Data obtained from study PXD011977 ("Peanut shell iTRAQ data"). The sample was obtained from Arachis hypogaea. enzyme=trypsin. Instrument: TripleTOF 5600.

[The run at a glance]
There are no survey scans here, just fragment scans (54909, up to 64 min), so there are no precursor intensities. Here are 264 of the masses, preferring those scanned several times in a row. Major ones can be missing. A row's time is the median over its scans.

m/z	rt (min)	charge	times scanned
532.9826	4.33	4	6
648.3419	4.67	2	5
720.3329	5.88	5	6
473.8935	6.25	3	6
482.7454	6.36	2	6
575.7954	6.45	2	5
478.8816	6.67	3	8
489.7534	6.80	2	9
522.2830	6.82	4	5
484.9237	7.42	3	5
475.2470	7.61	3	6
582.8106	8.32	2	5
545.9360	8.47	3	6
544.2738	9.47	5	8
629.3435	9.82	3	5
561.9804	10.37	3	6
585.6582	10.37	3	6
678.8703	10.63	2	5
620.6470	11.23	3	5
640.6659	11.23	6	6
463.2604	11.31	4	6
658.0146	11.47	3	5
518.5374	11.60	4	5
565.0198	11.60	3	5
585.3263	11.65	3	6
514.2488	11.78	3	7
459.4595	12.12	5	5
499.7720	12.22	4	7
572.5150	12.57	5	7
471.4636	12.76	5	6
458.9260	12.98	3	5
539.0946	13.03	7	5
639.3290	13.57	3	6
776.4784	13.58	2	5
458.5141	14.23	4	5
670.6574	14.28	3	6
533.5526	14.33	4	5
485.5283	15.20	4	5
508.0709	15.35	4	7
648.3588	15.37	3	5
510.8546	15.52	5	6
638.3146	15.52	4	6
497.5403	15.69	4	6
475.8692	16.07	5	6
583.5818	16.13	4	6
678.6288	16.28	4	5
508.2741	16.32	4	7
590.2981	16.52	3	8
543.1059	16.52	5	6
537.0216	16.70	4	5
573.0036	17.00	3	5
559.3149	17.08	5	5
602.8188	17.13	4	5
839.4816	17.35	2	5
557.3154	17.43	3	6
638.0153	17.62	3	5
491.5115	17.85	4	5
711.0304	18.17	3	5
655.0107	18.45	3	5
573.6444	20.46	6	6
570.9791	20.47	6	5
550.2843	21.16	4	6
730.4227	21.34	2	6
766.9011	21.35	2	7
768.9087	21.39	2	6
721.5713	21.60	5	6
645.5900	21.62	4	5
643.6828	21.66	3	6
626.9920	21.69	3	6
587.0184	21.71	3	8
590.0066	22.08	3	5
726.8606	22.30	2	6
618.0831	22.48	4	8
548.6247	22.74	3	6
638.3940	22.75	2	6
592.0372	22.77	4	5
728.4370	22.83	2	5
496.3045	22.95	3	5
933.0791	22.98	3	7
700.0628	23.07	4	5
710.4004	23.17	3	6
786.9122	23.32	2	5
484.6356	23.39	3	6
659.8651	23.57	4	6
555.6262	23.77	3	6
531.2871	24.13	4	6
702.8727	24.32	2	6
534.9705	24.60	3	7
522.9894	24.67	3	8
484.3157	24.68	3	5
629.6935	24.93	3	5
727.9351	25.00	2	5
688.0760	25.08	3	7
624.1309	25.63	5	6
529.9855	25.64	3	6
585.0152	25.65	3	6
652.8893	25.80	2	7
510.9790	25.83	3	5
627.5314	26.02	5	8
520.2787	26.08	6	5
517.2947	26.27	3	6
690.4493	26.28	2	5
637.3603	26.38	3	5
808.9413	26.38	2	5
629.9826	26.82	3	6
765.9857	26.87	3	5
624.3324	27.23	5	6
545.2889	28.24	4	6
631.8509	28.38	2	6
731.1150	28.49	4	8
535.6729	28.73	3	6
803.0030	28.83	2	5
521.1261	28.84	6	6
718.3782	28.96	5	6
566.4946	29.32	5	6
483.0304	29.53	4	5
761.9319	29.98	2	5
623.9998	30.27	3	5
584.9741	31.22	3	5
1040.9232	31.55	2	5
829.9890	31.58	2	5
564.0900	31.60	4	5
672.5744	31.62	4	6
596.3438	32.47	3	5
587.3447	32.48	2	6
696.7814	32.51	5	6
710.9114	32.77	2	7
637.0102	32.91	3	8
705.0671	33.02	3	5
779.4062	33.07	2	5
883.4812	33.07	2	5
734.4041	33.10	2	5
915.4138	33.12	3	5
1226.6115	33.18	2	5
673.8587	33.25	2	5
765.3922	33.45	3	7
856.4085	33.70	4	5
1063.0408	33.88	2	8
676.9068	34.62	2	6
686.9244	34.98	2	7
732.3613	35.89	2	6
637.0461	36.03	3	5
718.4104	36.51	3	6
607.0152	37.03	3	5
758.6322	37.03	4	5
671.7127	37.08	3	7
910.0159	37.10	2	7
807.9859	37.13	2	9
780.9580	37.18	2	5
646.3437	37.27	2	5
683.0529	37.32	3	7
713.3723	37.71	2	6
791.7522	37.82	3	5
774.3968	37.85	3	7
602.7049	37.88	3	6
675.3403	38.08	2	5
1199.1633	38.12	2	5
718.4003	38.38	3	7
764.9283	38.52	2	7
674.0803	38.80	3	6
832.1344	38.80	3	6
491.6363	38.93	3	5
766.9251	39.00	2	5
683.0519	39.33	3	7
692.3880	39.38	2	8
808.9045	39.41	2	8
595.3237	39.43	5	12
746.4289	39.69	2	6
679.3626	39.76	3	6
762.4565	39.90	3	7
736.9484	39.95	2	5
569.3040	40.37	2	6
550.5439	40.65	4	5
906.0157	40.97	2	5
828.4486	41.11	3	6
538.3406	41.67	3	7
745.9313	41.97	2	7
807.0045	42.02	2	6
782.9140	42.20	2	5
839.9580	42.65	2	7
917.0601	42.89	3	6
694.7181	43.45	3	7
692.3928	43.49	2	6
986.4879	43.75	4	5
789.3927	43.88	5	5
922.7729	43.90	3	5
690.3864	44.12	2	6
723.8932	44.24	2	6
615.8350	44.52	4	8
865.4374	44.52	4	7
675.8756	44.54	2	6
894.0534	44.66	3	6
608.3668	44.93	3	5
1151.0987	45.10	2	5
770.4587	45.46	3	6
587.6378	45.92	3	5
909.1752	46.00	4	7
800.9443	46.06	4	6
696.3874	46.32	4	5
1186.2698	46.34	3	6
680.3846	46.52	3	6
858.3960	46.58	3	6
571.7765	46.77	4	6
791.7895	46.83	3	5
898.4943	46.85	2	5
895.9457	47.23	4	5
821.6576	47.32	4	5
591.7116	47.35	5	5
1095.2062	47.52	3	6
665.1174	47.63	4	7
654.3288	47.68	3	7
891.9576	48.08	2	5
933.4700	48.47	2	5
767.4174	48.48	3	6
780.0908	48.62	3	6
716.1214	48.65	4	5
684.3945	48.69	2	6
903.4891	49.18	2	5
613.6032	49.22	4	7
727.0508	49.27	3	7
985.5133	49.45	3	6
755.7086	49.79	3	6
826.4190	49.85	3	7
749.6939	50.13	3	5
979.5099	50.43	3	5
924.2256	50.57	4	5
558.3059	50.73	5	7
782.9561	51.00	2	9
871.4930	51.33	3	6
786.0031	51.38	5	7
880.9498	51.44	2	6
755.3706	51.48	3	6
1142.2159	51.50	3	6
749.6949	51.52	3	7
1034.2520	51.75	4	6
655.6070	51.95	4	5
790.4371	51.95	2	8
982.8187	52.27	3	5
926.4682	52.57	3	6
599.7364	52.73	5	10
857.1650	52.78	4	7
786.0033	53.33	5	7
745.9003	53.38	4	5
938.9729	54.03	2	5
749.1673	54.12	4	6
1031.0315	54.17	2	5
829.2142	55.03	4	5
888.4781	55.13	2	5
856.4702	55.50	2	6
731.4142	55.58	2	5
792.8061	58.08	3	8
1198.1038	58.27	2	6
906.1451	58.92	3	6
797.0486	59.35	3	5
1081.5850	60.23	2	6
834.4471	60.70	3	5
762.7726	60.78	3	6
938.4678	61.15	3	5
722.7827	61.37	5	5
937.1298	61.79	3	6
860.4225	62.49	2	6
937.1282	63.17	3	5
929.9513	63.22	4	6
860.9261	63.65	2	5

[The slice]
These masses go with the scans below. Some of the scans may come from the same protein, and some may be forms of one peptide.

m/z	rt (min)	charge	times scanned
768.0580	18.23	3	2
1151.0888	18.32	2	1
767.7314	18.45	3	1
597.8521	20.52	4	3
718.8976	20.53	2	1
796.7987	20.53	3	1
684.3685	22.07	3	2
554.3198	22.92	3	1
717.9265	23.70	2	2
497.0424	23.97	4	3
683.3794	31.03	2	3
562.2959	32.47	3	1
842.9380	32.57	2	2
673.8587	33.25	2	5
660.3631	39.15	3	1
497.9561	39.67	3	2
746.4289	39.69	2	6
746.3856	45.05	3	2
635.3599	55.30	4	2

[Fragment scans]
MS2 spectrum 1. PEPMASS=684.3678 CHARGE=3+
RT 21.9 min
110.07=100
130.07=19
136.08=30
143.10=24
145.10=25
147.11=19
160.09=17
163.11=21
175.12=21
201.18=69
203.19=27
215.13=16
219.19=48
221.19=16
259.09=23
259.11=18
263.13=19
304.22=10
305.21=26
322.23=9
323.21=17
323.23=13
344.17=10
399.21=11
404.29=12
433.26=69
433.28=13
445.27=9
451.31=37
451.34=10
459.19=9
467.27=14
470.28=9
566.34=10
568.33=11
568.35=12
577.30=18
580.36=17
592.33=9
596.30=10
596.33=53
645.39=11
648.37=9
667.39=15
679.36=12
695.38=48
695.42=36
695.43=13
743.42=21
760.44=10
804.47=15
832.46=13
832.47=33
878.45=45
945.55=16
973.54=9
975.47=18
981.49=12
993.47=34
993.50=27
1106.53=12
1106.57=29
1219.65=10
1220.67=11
Top hit: [+304.2054]-QYVHLLN[+0.9840]STLTATER
Confidence: 99%
Lower-ranked matches: -
Source protein: serine--tRNA ligase (Ahy_A06g027408, A0A445CNK2)
Fragment matches:
* 110.07 = immonium H
* 596.33 = b2
* 878.45 = y8
* 695.42 = b3
* 136.08 = immonium Y
* 1106.57 = y10
* 993.50 = y9
* 175.12 = y1
* 975.47 = y9-18
* 577.30 = y5
* 945.55 = b5
* 832.46 = b4
* 1219.65 = y11

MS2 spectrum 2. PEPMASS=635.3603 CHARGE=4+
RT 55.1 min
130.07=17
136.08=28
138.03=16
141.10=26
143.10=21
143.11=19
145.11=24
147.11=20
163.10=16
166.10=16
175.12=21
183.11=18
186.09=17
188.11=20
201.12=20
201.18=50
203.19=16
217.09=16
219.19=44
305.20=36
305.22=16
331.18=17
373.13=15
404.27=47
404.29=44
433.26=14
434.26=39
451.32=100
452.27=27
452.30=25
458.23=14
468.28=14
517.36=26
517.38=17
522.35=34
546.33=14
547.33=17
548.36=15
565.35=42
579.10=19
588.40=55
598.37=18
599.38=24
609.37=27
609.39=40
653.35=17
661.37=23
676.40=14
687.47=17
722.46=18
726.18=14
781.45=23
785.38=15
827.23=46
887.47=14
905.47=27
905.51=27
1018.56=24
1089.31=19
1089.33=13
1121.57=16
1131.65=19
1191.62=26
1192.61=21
Top hit: [+304.2054]-ELETQLISLQEDLISAK[+304.2054]
Confidence: 99%
Lower-ranked matches: -
Source protein: Uncharacterized protein (Ahy_A06g028755, A0A445CRR2)
Fragment matches:
* 451.32 = y1
* 609.39 = y3
* 434.26 = b1
* 522.35 = y2
* 905.47 = b5
* 1018.56 = b6
* 1131.65 = b7
* 722.46 = y4
* 547.33 = b2
* 373.13 = int. QED
* 887.47 = b5-18

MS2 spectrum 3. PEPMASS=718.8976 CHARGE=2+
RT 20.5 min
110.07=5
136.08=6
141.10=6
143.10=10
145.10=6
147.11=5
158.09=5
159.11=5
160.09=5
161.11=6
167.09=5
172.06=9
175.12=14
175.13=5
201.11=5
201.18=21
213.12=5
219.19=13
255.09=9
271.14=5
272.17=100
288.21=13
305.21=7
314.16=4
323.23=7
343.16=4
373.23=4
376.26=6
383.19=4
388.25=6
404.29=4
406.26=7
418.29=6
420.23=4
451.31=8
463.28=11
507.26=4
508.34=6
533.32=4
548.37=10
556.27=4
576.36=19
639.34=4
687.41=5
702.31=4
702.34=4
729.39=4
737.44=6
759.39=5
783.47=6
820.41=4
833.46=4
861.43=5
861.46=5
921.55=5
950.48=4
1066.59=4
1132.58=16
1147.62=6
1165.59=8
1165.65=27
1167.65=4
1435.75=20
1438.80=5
Top hit: [+304.2054]-TGLPYLTDPR
Confidence: 99%
Lower-ranked matches: -
Source protein: Carbohydrate kinase PfkB domain-containing protein (Ahy_A06g027821, A0A445CPX0)
Fragment matches:
* 272.17 = y2
* 1165.65 = b8
* 576.36 = b3
* 175.12 = y1
* 463.28 = b2
* 548.37 = a3
* 406.26 = b1
* 305.21 = cleaved tag
* 1147.62 = b8-18
* 136.08 = immonium Y
* 861.46 = y7
* 158.09 = y1-17
* 507.26 = y9-18^2+

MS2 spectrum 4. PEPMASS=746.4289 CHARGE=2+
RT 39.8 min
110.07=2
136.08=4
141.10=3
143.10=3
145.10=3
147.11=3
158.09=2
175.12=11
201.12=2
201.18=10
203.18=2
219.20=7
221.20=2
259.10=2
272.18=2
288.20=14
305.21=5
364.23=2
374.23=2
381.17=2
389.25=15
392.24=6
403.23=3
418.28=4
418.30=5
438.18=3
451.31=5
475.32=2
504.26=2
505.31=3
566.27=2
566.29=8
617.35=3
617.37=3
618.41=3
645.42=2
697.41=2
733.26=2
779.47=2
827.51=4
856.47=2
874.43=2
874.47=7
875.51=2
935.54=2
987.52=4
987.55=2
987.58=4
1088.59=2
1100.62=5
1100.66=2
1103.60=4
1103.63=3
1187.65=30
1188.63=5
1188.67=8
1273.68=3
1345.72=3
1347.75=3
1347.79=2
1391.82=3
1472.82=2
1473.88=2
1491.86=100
Top hit: [+304.2054]-SLLQELDTLR
Confidence: 99%
Lower-ranked matches: -
Source protein: Uncharacterized protein (Ahy_A06g028755, A0A445CRR2)
Fragment matches:
* 1491.86 = parent
* 1187.65 = b8-17
* 389.25 = y3
* 288.20 = y2
* 175.12 = y1
* 874.47 = y7
* 392.24 = b1
* 1100.62 = y9
* 305.21 = cleaved tag
* 1103.63 = b7
* 618.41 = b3
* 617.37 = y5
* 875.51 = b5
* 158.09 = y1-17
* 987.55 = y8

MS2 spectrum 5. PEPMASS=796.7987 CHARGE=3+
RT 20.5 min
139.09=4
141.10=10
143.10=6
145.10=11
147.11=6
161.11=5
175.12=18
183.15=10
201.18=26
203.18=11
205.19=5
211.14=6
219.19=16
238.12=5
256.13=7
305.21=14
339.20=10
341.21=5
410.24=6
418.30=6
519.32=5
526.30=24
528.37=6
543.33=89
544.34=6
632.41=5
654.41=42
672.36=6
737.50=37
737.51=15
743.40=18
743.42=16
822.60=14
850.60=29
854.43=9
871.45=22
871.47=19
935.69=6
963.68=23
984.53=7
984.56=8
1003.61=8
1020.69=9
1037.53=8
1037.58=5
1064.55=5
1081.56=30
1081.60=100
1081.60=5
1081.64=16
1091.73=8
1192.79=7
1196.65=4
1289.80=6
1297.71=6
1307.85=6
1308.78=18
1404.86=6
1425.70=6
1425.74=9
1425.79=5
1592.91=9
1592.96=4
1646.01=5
Top hit: [+304.2054]-K[+304.2054]LIGATDPLQAEPGTIR
Confidence: 99%
Lower-ranked matches: -
Source protein: Nucleoside diphosphate kinase (A0A0A6ZDS5)
Fragment matches:
* 1081.60 = y10
* 543.33 = y5
* 654.41 = b7^2+
* 850.60 = b2
* 526.30 = y5-17
* 963.68 = b3
* 871.47 = y8
* 175.12 = y1
* 743.40 = y7
* 737.51 = b1
* 305.21 = cleaved tag
* 822.60 = a2
* 183.15 = int. PL-28
* 339.20 = int. PLQ
* 854.43 = y8-17
* 1020.69 = b4
* 1425.74 = y14
* 1091.73 = b5
* 256.13 = int. PGT
* 1192.79 = b6
* 984.53 = y9
* 672.36 = y6
* 1289.80 = b7-18
* 935.69 = a3
* 211.14 = int. PL
* 1404.86 = b8
* 1064.55 = y10-17
* 1646.01 = b10
* 238.12 = int. PGT-18

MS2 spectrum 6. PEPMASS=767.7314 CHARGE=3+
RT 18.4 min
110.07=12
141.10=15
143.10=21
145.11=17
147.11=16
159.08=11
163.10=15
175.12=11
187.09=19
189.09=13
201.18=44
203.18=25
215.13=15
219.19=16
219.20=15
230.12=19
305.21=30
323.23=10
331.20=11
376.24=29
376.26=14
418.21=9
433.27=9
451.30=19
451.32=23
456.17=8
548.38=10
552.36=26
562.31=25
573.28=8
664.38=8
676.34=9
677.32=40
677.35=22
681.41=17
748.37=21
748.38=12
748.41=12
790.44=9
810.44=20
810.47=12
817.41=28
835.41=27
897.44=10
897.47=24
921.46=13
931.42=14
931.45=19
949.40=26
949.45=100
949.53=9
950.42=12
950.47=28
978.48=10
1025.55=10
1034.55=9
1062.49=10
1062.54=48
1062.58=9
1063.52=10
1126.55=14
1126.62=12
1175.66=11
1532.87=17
Top hit: [+304.2054]-AGEDASNIITQSEETK[+304.2054]
Confidence: 99%
Lower-ranked matches: -
Source protein: a variant or close relative of serine--tRNA ligase (Ahy_A06g027408, A0A445CNK2)
Fragment matches:
* 949.45 = b7
* 1062.54 = b8
* 305.21 = cleaved tag
* 376.24 = b1
* 817.41 = b6-18
* 835.41 = b6
* 552.36 = y2
* 562.31 = b3
* 897.47 = y5
* 451.32 = y1
* 677.35 = b4
* 810.44 = y4
* 931.45 = b7-18
* 681.41 = y3
* 921.46 = a7
* 748.38 = b5
* 1025.55 = y6
* 433.27 = b2
* 664.38 = y3-17

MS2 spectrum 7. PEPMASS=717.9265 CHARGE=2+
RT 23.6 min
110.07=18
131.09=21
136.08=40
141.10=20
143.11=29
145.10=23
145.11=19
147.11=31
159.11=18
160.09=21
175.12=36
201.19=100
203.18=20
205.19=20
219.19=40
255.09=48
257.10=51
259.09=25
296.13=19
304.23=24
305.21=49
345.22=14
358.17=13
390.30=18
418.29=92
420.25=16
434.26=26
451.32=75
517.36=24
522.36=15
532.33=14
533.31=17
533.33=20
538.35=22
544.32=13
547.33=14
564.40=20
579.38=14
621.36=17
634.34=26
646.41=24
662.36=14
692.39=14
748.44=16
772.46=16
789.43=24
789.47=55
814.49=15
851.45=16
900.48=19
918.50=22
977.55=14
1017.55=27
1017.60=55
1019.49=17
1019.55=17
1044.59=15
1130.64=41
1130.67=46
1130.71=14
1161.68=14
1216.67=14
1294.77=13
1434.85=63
Top hit: [+304.2054]-LVEPAYIAVR
Confidence: 99%
Lower-ranked matches: -
Source protein: Peptidase A1 domain-containing protein (Ahy_B08g090003, A0A444XZC8)
Fragment matches:
* 418.29 = b1
* 789.47 = y7
* 305.21 = cleaved tag
* 136.08 = immonium Y
* 175.12 = y1
* 1017.55 = y9
* 517.36 = b2
* 646.41 = b3
* 918.50 = y8
* 900.48 = y8-18
* 390.30 = a1
* 621.36 = y5
* 814.49 = b5
* 345.22 = y3
* 977.55 = b6
* 1161.68 = b8

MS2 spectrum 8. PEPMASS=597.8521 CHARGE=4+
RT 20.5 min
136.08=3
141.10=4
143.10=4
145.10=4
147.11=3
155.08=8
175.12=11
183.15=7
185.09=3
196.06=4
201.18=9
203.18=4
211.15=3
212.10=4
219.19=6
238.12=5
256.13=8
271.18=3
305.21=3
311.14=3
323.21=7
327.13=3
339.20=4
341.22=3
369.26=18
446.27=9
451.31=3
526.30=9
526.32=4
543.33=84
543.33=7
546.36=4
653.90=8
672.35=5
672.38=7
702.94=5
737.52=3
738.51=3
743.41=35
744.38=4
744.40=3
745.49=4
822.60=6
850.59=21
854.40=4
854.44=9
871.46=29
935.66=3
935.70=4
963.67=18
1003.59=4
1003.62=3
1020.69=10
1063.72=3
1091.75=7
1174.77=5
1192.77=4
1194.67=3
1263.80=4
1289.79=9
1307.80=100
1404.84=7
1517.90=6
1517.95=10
The same neutral mass as scan 5, at another charge and at about the same time. Shared peaks include that scan's b3, b4, b6, y1, y5, y6, y7 and y8.
Top hit: [+304.2054]-K[+304.2054]LIGATDPLQAEPGTIR
Confidence: 99%
Lower-ranked matches: -
Source protein: Nucleoside diphosphate kinase (A0A0A6ZDS5)
Fragment matches:
* 1307.80 = b7
* 543.33 = y5
* 743.41 = y7
* 871.46 = y8
* 850.59 = b2
* 963.67 = b3
* 369.26 = b1^2+
* 175.12 = y1
* 1517.95 = b9
* 1020.69 = b4
* 446.27 = y4
* 526.30 = y5-17
* 854.44 = y8-17
* 1289.79 = b7-18
* 155.08 = int. PG
* 672.38 = y6
* 1091.75 = b5
* 822.60 = a2
* 1174.77 = b6-18
* 702.94 = b8^2+
* 339.20 = int. PLQ
* 1192.77 = b6
* 935.70 = a3
* 305.21 = cleaved tag
* 737.52 = b1
* 211.15 = int. PL
* 271.18 = y2-17

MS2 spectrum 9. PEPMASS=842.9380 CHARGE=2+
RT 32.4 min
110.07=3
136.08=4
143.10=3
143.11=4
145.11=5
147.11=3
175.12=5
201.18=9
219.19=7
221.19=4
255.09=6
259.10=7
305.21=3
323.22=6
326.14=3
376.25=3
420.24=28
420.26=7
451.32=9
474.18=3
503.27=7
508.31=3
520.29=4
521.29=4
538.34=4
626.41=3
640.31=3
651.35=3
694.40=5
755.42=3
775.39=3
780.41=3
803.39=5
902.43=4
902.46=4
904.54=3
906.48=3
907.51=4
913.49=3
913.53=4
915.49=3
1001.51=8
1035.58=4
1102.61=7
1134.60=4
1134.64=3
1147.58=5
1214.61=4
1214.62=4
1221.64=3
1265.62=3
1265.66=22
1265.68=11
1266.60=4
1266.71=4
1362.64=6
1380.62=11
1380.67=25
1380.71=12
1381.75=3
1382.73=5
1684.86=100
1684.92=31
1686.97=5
Top hit: [+304.2054]-N[+0.9840]MVESLSVPTFR
Confidence: 50%
Lower-ranked matches: [+304.2054]-DMYNEIRRQR, 5%
Source protein: Dihydrolipoamide acetyltransferase component of pyruvate dehydrogenase complex (DS421_19g671500, A0A6B9VDK1), if the peptide is right
Fragment matches (first sequence):
* 420.24 = b1
* 1265.66 = y11
* 503.27 = y4-17
* 175.12 = y1
* 1147.58 = b8-18
* 520.29 = y4
* 1134.60 = y10

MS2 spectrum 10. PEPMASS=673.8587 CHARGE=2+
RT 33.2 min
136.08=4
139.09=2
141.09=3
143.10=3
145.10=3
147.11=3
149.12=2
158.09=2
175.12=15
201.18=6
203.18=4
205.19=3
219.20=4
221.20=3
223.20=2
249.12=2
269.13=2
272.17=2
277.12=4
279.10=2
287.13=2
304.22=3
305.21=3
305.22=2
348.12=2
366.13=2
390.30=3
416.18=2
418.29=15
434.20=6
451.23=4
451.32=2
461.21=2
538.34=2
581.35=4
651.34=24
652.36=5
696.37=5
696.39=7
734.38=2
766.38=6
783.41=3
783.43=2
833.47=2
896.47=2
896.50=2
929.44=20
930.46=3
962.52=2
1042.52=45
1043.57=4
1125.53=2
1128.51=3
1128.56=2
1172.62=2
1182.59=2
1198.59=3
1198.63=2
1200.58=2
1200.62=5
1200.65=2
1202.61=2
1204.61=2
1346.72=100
Top hit: [+304.2054]-LYDSIFER
Confidence: 90%
Lower-ranked matches: [+304.2054]-IYDSIFER, 10%
Source protein: EF-hand domain-containing protein (Ahy_A01g003983, A0A445EUE7)
Fragment matches (first sequence):
* 1346.72 = parent
* 651.34 = y5
* 929.44 = y7
* 418.29 = b1
* 175.12 = y1
* 696.39 = b3
* 434.20 = y3-17
* 766.38 = y6
* 451.23 = y3
* 136.08 = immonium Y
* 1043.57 = b6
* 581.35 = b2
* 390.30 = a1
* 287.13 = y2-17
* 896.50 = b5
* 783.43 = b4
* 1172.62 = b7
* 158.09 = y1-17

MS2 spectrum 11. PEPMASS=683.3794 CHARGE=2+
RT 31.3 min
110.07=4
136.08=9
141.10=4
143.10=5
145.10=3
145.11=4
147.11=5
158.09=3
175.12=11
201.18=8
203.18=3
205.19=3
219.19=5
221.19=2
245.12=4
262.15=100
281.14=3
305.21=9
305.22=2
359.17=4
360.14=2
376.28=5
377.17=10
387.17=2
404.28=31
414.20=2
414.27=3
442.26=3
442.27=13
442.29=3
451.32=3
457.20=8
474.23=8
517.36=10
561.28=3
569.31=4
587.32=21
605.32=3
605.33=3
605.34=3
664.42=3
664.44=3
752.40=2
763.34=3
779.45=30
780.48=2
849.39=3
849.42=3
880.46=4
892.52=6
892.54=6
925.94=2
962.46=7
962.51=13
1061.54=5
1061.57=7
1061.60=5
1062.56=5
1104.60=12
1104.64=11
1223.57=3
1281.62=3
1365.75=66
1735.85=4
Top hit: [+304.2054]-VLFDIPN[+0.9840]SR
Confidence: 99%
Lower-ranked matches: -
Source protein: a variant or close relative of Peptidase A1 domain-containing protein (Ahy_B08g090003, A0A444XZC8)
Fragment matches:
* 262.15 = y2
* 404.28 = b1
* 779.45 = b4
* 587.32 = y5
* 962.51 = y8
* 175.12 = y1
* 1104.64 = b7
* 377.17 = y3
* 517.36 = b2
* 457.20 = y4-17
* 474.23 = y4
* 892.54 = b5
* 376.28 = a1
* 569.31 = y5-18
* 359.17 = y3-18
* 245.12 = y2-17
* 664.44 = b3
* 158.09 = y1-17
* 849.42 = y7

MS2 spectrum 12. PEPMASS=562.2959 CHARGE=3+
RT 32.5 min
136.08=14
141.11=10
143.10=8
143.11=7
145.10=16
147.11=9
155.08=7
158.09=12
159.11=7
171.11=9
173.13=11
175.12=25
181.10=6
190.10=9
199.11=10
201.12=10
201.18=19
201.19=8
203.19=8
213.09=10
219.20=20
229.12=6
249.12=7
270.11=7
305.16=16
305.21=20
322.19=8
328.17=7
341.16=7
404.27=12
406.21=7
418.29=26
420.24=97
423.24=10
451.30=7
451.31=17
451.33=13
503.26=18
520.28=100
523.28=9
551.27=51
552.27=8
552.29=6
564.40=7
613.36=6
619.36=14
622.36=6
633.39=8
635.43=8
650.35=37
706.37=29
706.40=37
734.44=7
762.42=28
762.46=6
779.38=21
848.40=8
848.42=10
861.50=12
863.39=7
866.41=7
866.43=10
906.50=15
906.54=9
Top hit: [+304.2054]-N[+0.9840]MVESLSVPTFR
Confidence: 99%
Lower-ranked matches: -
Source protein: Dihydrolipoamide acetyltransferase component of pyruvate dehydrogenase complex (DS421_19g671500, A0A6B9VDK1)
Fragment matches:
* 520.28 = y4
* 420.24 = b1
* 551.27 = b2
* 650.35 = b3
* 706.40 = y6
* 175.12 = y1
* 779.38 = b4
* 503.26 = y4-17
* 305.16 = y2-17
* 906.50 = y8
* 619.36 = y5
* 158.09 = y1-17
* 173.13 = int. SL-28
* 423.24 = y3
* 201.12 = int. SL
* 848.42 = b5-18
* 866.43 = b5
* 199.11 = int. PT
* 523.28 = a2
* 171.11 = int. PT-28
* 322.19 = y2
* 249.12 = int. TF
* 406.21 = y3-17
* 622.36 = a3
* 181.10 = int. PT-18

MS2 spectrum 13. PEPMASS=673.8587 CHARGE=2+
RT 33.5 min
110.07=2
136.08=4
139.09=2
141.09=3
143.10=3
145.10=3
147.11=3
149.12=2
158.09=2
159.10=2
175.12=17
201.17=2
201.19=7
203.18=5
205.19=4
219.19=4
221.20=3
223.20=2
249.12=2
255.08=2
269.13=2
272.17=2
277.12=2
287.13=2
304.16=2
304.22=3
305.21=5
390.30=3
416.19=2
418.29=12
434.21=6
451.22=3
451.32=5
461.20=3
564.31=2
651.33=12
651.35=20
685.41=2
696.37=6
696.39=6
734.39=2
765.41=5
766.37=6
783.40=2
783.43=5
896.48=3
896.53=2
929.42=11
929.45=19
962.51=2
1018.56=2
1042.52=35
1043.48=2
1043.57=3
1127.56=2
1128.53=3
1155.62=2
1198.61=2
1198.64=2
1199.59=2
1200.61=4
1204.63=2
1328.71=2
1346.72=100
The same precursor as scan 10 and at about the same time. The peaks in common include that scan's b3, b4, b6, y1, y3, y5, y6 and y7.
Top hit: [+304.2054]-LYDSIFER
Confidence: 90%
Lower-ranked matches: [+304.2054]-IYDSIFER, 10%
Source protein: EF-hand domain-containing protein (Ahy_A01g003983, A0A445EUE7)
Fragment matches (first sequence):
* 1346.72 = parent
* 651.35 = y5
* 929.45 = y7
* 175.12 = y1
* 418.29 = b1
* 696.39 = b3
* 434.21 = y3-17
* 766.37 = y6
* 305.21 = cleaved tag
* 783.43 = b4
* 765.41 = b4-18
* 136.08 = immonium Y
* 451.22 = y3
* 1043.57 = b6
* 390.30 = a1
* 564.31 = y4
* 158.09 = y1-17
* 304.16 = y2

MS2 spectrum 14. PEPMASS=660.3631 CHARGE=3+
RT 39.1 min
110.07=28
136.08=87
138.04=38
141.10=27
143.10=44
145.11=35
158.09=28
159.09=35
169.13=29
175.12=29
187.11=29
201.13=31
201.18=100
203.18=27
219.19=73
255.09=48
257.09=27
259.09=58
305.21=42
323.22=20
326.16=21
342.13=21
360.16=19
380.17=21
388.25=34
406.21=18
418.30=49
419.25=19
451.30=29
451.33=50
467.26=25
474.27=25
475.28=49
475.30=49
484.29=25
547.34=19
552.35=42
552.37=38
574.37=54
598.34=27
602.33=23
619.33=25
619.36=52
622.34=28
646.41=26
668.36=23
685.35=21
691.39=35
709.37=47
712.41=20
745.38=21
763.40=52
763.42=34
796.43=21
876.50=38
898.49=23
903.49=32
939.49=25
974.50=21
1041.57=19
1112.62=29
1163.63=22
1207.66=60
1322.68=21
Top hit: [+304.2054]-LGVPATQWISVYNAR
Confidence: 90%
Lower-ranked matches: -
Source protein: non-specific serine/threonine protein kinase (Ahy_B09g099504, A0A444XTW6)
Fragment matches:
* 136.08 = immonium Y
* 418.30 = b1
* 709.37 = y6
* 159.09 = immonium W
* 175.12 = y1
* 622.34 = y5
* 158.09 = y1-17
* 619.33 = y10^2+

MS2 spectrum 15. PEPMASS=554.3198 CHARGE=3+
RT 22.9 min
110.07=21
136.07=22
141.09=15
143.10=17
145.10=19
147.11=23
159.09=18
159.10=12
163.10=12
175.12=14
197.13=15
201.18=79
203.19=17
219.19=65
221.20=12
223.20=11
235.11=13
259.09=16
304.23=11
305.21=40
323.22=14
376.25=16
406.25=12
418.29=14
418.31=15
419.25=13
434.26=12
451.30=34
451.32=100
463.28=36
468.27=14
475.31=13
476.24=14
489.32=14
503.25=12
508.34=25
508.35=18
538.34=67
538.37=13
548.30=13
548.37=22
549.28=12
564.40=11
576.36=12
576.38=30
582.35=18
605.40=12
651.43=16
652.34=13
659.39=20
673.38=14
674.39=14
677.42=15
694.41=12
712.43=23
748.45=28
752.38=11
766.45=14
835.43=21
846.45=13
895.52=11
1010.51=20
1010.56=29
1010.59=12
Top hit: [+304.2054]-TGITAFDLSK[+304.2054]
Confidence: 99%
Lower-ranked matches: -
Source protein: Retinoblastoma-related protein (Ahy_B06g085658, A0A444YVB5)
Fragment matches:
* 451.32 = y1
* 538.34 = y2
* 305.21 = cleaved tag
* 463.28 = b2
* 1010.56 = b7
* 748.45 = b5
* 548.37 = a3
* 659.39 = b4-18
* 651.43 = y3
* 677.42 = b4
* 766.45 = y4
* 419.25 = y9^3+
* 406.25 = b1
* 576.36 = b3
* 895.52 = b6

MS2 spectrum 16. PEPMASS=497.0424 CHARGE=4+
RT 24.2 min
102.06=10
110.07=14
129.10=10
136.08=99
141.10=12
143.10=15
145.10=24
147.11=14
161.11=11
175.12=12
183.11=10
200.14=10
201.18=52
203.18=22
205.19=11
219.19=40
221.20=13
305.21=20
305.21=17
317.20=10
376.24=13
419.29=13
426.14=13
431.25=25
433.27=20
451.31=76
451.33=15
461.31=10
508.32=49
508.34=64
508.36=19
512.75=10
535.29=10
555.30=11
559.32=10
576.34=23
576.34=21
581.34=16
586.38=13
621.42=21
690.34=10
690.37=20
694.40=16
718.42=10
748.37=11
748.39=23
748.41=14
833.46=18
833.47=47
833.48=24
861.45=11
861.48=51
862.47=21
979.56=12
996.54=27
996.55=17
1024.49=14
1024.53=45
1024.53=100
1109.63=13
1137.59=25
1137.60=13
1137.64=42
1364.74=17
Top hit: no reliable match

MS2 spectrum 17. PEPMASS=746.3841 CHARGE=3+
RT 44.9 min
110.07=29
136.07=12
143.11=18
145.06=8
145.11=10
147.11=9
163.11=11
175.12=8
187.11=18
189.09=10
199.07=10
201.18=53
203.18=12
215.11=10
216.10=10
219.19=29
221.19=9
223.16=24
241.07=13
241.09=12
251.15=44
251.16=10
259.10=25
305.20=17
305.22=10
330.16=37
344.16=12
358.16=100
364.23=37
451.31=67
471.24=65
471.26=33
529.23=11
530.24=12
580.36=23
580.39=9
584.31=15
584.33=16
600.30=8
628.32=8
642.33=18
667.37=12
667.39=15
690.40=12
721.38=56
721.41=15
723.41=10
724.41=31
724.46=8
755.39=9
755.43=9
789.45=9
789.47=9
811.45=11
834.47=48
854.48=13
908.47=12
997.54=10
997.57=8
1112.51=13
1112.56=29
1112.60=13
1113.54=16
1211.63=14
Top hit: [+42.0106]-TDVILHIYDVTNSGSEK[+304.2054]
Confidence: 99%
Lower-ranked matches: -
Source protein: PPPDE domain-containing protein (Ahy_B05g073917, A0A444YXC7)
Fragment matches:
* 358.16 = b3
* 451.31 = y1
* 721.38 = b6
* 834.47 = b7
* 330.16 = a3
* 364.23 = int. ILH
* 724.41 = y4
* 1112.56 = b9
* 110.07 = immonium H
* 259.10 = b2
* 580.36 = y2
* 584.33 = b5
* 667.39 = y3
* 1211.63 = b10
* 136.07 = immonium Y
* 908.47 = y6-17
* 997.54 = b8
* 216.10 = int. TN
* 145.06 = int. SG

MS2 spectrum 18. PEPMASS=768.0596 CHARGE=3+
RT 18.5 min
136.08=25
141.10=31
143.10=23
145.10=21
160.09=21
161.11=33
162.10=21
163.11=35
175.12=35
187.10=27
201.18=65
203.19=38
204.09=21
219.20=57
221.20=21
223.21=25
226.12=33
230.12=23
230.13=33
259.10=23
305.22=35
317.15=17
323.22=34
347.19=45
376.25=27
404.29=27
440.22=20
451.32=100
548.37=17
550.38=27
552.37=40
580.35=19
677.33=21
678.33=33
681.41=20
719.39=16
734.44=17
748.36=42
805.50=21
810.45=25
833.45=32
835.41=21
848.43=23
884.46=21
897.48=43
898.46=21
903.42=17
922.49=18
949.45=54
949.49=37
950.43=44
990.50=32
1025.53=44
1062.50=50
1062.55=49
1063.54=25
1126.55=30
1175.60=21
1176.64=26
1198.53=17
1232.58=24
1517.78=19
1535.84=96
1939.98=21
Top hit: [+304.2054]-AGEDASNIITQSEETK[+304.2054] as its M+1 isotope
Confidence: 80%
Lower-ranked matches: [+304.2054]-AGEDASN[+0.9840]IITQSEETK[+304.2054], 10%
Source protein: a variant or close relative of serine--tRNA ligase (Ahy_A06g027408, A0A445CNK2)
Fragment matches (first sequence):
* 451.32 = y1
* 1535.84 = y11-18
* 949.45 = b7
* 1062.55 = b8
* 1025.53 = y6
* 897.48 = y5
* 748.36 = b5
* 552.37 = y2
* 678.33 = b4 M+1
* 376.25 = b1
* 810.45 = y4
* 677.33 = b4
* 835.41 = b6
* 1175.60 = b9
* 681.41 = y3

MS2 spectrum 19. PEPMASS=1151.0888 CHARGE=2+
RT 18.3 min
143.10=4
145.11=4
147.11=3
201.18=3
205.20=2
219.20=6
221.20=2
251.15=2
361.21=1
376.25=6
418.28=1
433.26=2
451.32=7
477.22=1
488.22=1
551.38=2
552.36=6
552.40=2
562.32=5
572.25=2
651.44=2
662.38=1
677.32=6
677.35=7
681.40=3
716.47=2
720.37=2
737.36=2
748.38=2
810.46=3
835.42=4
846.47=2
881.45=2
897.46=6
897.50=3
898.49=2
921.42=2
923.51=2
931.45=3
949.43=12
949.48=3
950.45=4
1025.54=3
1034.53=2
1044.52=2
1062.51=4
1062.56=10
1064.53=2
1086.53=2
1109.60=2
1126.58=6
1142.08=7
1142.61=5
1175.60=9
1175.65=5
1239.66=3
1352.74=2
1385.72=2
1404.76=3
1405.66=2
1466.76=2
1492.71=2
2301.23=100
Same neutral mass as scan 6, in a different charge state and at about the same time. The peaks in common include that scan's b5, b6, b7, y1, y2, y3, y4 and y6.
Top hit: [+304.2054]-AGEDASNIITQSEETK[+304.2054]
Confidence: 99%
Lower-ranked matches: -
Source protein: a variant or close relative of serine--tRNA ligase (Ahy_A06g027408, A0A445CNK2)
Fragment matches:
* 949.43 = b7
* 677.35 = b4
* 451.32 = y1
* 1142.08 = parent-18^2+
* 1126.58 = y7
* 376.25 = b1
* 552.36 = y2
* 562.32 = b3
* 1142.61 = parent-17^2+
* 835.42 = b6
* 1239.66 = y8
* 931.45 = b7-18
* 681.40 = y3
* 1025.54 = y6
* 810.46 = y4
* 897.50 = y5
* 1044.52 = b8-18
* 433.26 = b2
* 1352.74 = y9
* 748.38 = b5

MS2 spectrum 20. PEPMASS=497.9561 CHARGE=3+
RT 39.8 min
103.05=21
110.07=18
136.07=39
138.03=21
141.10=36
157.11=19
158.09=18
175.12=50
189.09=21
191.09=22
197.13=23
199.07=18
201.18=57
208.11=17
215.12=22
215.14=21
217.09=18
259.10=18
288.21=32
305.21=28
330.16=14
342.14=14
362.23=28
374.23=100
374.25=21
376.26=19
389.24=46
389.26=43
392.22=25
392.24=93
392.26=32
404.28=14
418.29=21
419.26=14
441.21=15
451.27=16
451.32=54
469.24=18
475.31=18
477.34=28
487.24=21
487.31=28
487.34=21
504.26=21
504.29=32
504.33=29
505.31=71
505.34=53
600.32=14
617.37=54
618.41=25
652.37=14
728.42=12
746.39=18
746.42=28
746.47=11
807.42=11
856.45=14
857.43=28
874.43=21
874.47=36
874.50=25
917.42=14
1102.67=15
The same neutral mass as scan 4, in a different charge state and at about the same time. The peaks in common include that scan's b1, b3, y1, y2, y5 and y7.
Top hit: [+304.2054]-SLLQELDTLR
Confidence: 99%
Lower-ranked matches: -
Source protein: Uncharacterized protein (Ahy_A06g028755, A0A445CRR2)
Fragment matches:
* 392.24 = b1
* 617.37 = y5
* 505.34 = b2
* 175.12 = y1
* 874.47 = y7
* 288.21 = y2
* 504.29 = y4
* 857.43 = y7-17
* 477.34 = a2
* 618.41 = b3
* 158.09 = y1-17
* 856.45 = y7-18
* 600.32 = y5-17
* 746.47 = b4

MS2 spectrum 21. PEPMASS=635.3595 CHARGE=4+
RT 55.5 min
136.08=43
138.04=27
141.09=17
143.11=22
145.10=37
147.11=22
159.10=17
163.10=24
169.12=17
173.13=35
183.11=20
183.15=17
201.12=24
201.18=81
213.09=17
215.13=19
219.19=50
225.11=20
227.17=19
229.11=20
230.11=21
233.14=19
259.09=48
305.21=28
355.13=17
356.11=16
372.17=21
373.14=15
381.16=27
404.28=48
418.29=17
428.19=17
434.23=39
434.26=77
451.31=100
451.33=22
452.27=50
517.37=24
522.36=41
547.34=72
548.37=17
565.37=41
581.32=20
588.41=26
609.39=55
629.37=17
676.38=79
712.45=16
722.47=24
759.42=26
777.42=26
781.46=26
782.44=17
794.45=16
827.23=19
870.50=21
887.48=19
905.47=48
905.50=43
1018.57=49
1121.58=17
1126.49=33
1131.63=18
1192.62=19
The same precursor as scan 2 and at about the same time. Recurring here: scan 2's b1, b2, b6, y1, y2, y3 and y4.
Top hit: [+304.2054]-ELETQLISLQEDLISAK[+304.2054]
Confidence: 99%
Lower-ranked matches: -
Source protein: Uncharacterized protein (Ahy_A06g028755, A0A445CRR2)
Fragment matches:
* 451.31 = y1
* 676.38 = b3
* 434.26 = b1
* 547.34 = b2
* 609.39 = y3
* 1018.57 = b6
* 905.50 = b5
* 522.36 = y2
* 305.21 = cleaved tag
* 777.42 = b4
* 759.42 = b4-18
* 722.47 = y4
* 887.48 = b5-18
* 373.14 = int. QED

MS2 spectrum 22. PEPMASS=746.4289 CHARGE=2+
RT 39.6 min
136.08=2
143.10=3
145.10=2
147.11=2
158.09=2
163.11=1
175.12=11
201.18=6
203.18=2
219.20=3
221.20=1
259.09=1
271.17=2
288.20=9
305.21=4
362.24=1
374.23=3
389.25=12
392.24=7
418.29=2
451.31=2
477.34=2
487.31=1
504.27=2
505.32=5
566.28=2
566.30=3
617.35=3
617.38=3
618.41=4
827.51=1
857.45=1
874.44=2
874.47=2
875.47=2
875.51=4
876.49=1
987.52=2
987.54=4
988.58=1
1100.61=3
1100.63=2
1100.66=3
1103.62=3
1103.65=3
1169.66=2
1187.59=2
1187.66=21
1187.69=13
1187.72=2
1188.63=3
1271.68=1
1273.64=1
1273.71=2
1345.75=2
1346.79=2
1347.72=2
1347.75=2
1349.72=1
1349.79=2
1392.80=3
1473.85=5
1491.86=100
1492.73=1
The same precursor as scan 4 and at about the same time. The peaks in common include that scan's b5, b7, y1, y2, y3, y7, y8 and y9.
Top hit: [+304.2054]-SLLQELDTLR
Confidence: 99%
Lower-ranked matches: -
Source protein: Uncharacterized protein (Ahy_A06g028755, A0A445CRR2)
Fragment matches:
* 1491.86 = parent
* 1187.66 = b8-17
* 389.25 = y3
* 175.12 = y1
* 288.20 = y2
* 392.24 = b1
* 505.32 = b2
* 987.54 = y8
* 875.51 = b5
* 618.41 = b3
* 1103.62 = b7
* 617.35 = y5
* 1100.63 = y9
* 875.47 = y7 M+1
* 874.47 = y7
* 477.34 = a2
* 271.17 = y2-17
* 158.09 = y1-17
* 504.27 = y4
* 988.58 = b6
* 487.31 = b2-18
* 857.45 = y7-17

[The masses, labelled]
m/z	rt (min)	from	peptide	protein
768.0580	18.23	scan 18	[+304.2054]-AGEDASNIITQSEETK[+304.2054] as its M+1 isotope (uncertain)	a variant or close relative of serine--tRNA ligase (A0A445CNK2)
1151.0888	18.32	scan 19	[+304.2054]-AGEDASNIITQSEETK[+304.2054]	a variant or close relative of serine--tRNA ligase (A0A445CNK2)
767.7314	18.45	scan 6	[+304.2054]-AGEDASNIITQSEETK[+304.2054]	a variant or close relative of serine--tRNA ligase (A0A445CNK2)
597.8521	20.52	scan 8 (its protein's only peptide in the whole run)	[+304.2054]-K[+304.2054]LIGATDPLQAEPGTIR	Nucleoside diphosphate kinase (A0A0A6ZDS5) (rests on one peptide)
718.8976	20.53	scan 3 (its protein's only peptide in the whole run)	[+304.2054]-TGLPYLTDPR	Carbohydrate kinase PfkB domain-containing protein (A0A445CPX0) (rests on one peptide)
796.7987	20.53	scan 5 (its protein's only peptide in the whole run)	[+304.2054]-K[+304.2054]LIGATDPLQAEPGTIR	Nucleoside diphosphate kinase (A0A0A6ZDS5) (rests on one peptide)
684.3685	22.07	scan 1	[+304.2054]-QYVHLLN[+0.9840]STLTATER	serine--tRNA ligase (A0A445CNK2)
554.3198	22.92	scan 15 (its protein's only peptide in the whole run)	[+304.2054]-TGITAFDLSK[+304.2054]	Retinoblastoma-related protein (A0A444YVB5) (rests on one peptide)
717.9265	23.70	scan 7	[+304.2054]-LVEPAYIAVR	Peptidase A1 domain-containing protein (A0A444XZC8)
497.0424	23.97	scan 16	unlabelled	-
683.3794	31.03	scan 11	[+304.2054]-VLFDIPN[+0.9840]SR	a variant or close relative of Peptidase A1 domain-containing protein (A0A444XZC8)
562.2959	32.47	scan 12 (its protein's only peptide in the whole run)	[+304.2054]-N[+0.9840]MVESLSVPTFR	Dihydrolipoamide acetyltransferase component of pyruvate dehydrogenase complex (A0A6B9VDK1) (rests on one peptide)
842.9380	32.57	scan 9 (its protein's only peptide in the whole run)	[+304.2054]-N[+0.9840]MVESLSVPTFR (only a guess)	Dihydrolipoamide acetyltransferase component of pyruvate dehydrogenase complex (A0A6B9VDK1), if the peptide is right (rests on one peptide)
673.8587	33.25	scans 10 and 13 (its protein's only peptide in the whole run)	[+304.2054]-LYDSIFER	EF-hand domain-containing protein (A0A445EUE7) (rests on one peptide)
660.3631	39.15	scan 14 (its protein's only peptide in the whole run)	[+304.2054]-LGVPATQWISVYNAR	non-specific serine/threonine protein kinase (A0A444XTW6) (rests on one peptide)
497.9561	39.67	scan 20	[+304.2054]-SLLQELDTLR	Uncharacterized protein (A0A445CRR2)
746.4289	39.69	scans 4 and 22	[+304.2054]-SLLQELDTLR	Uncharacterized protein (A0A445CRR2)
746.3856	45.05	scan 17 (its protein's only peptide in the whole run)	[+42.0106]-TDVILHIYDVTNSGSEK[+304.2054]	PPPDE domain-containing protein (A0A444YXC7) (rests on one peptide)
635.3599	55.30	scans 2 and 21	[+304.2054]-ELETQLISLQEDLISAK[+304.2054]	Uncharacterized protein (A0A445CRR2)

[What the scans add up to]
- Scans 1, 6, 18 and 19: 2 peptides of serine--tRNA ligase (Ahy_A06g027408, A0A445CNK2) or of its close relatives.
- Scans 2, 4, 20, 21 and 22: 2 peptides of Uncharacterized protein (Ahy_A06g028755, A0A445CRR2). These scans cover residues 30-39 and 248-264 of its 2067 residues.
- Scans 7 and 11: 2 peptides of Peptidase A1 domain-containing protein (Ahy_B08g090003, A0A444XZC8) or of its close relatives.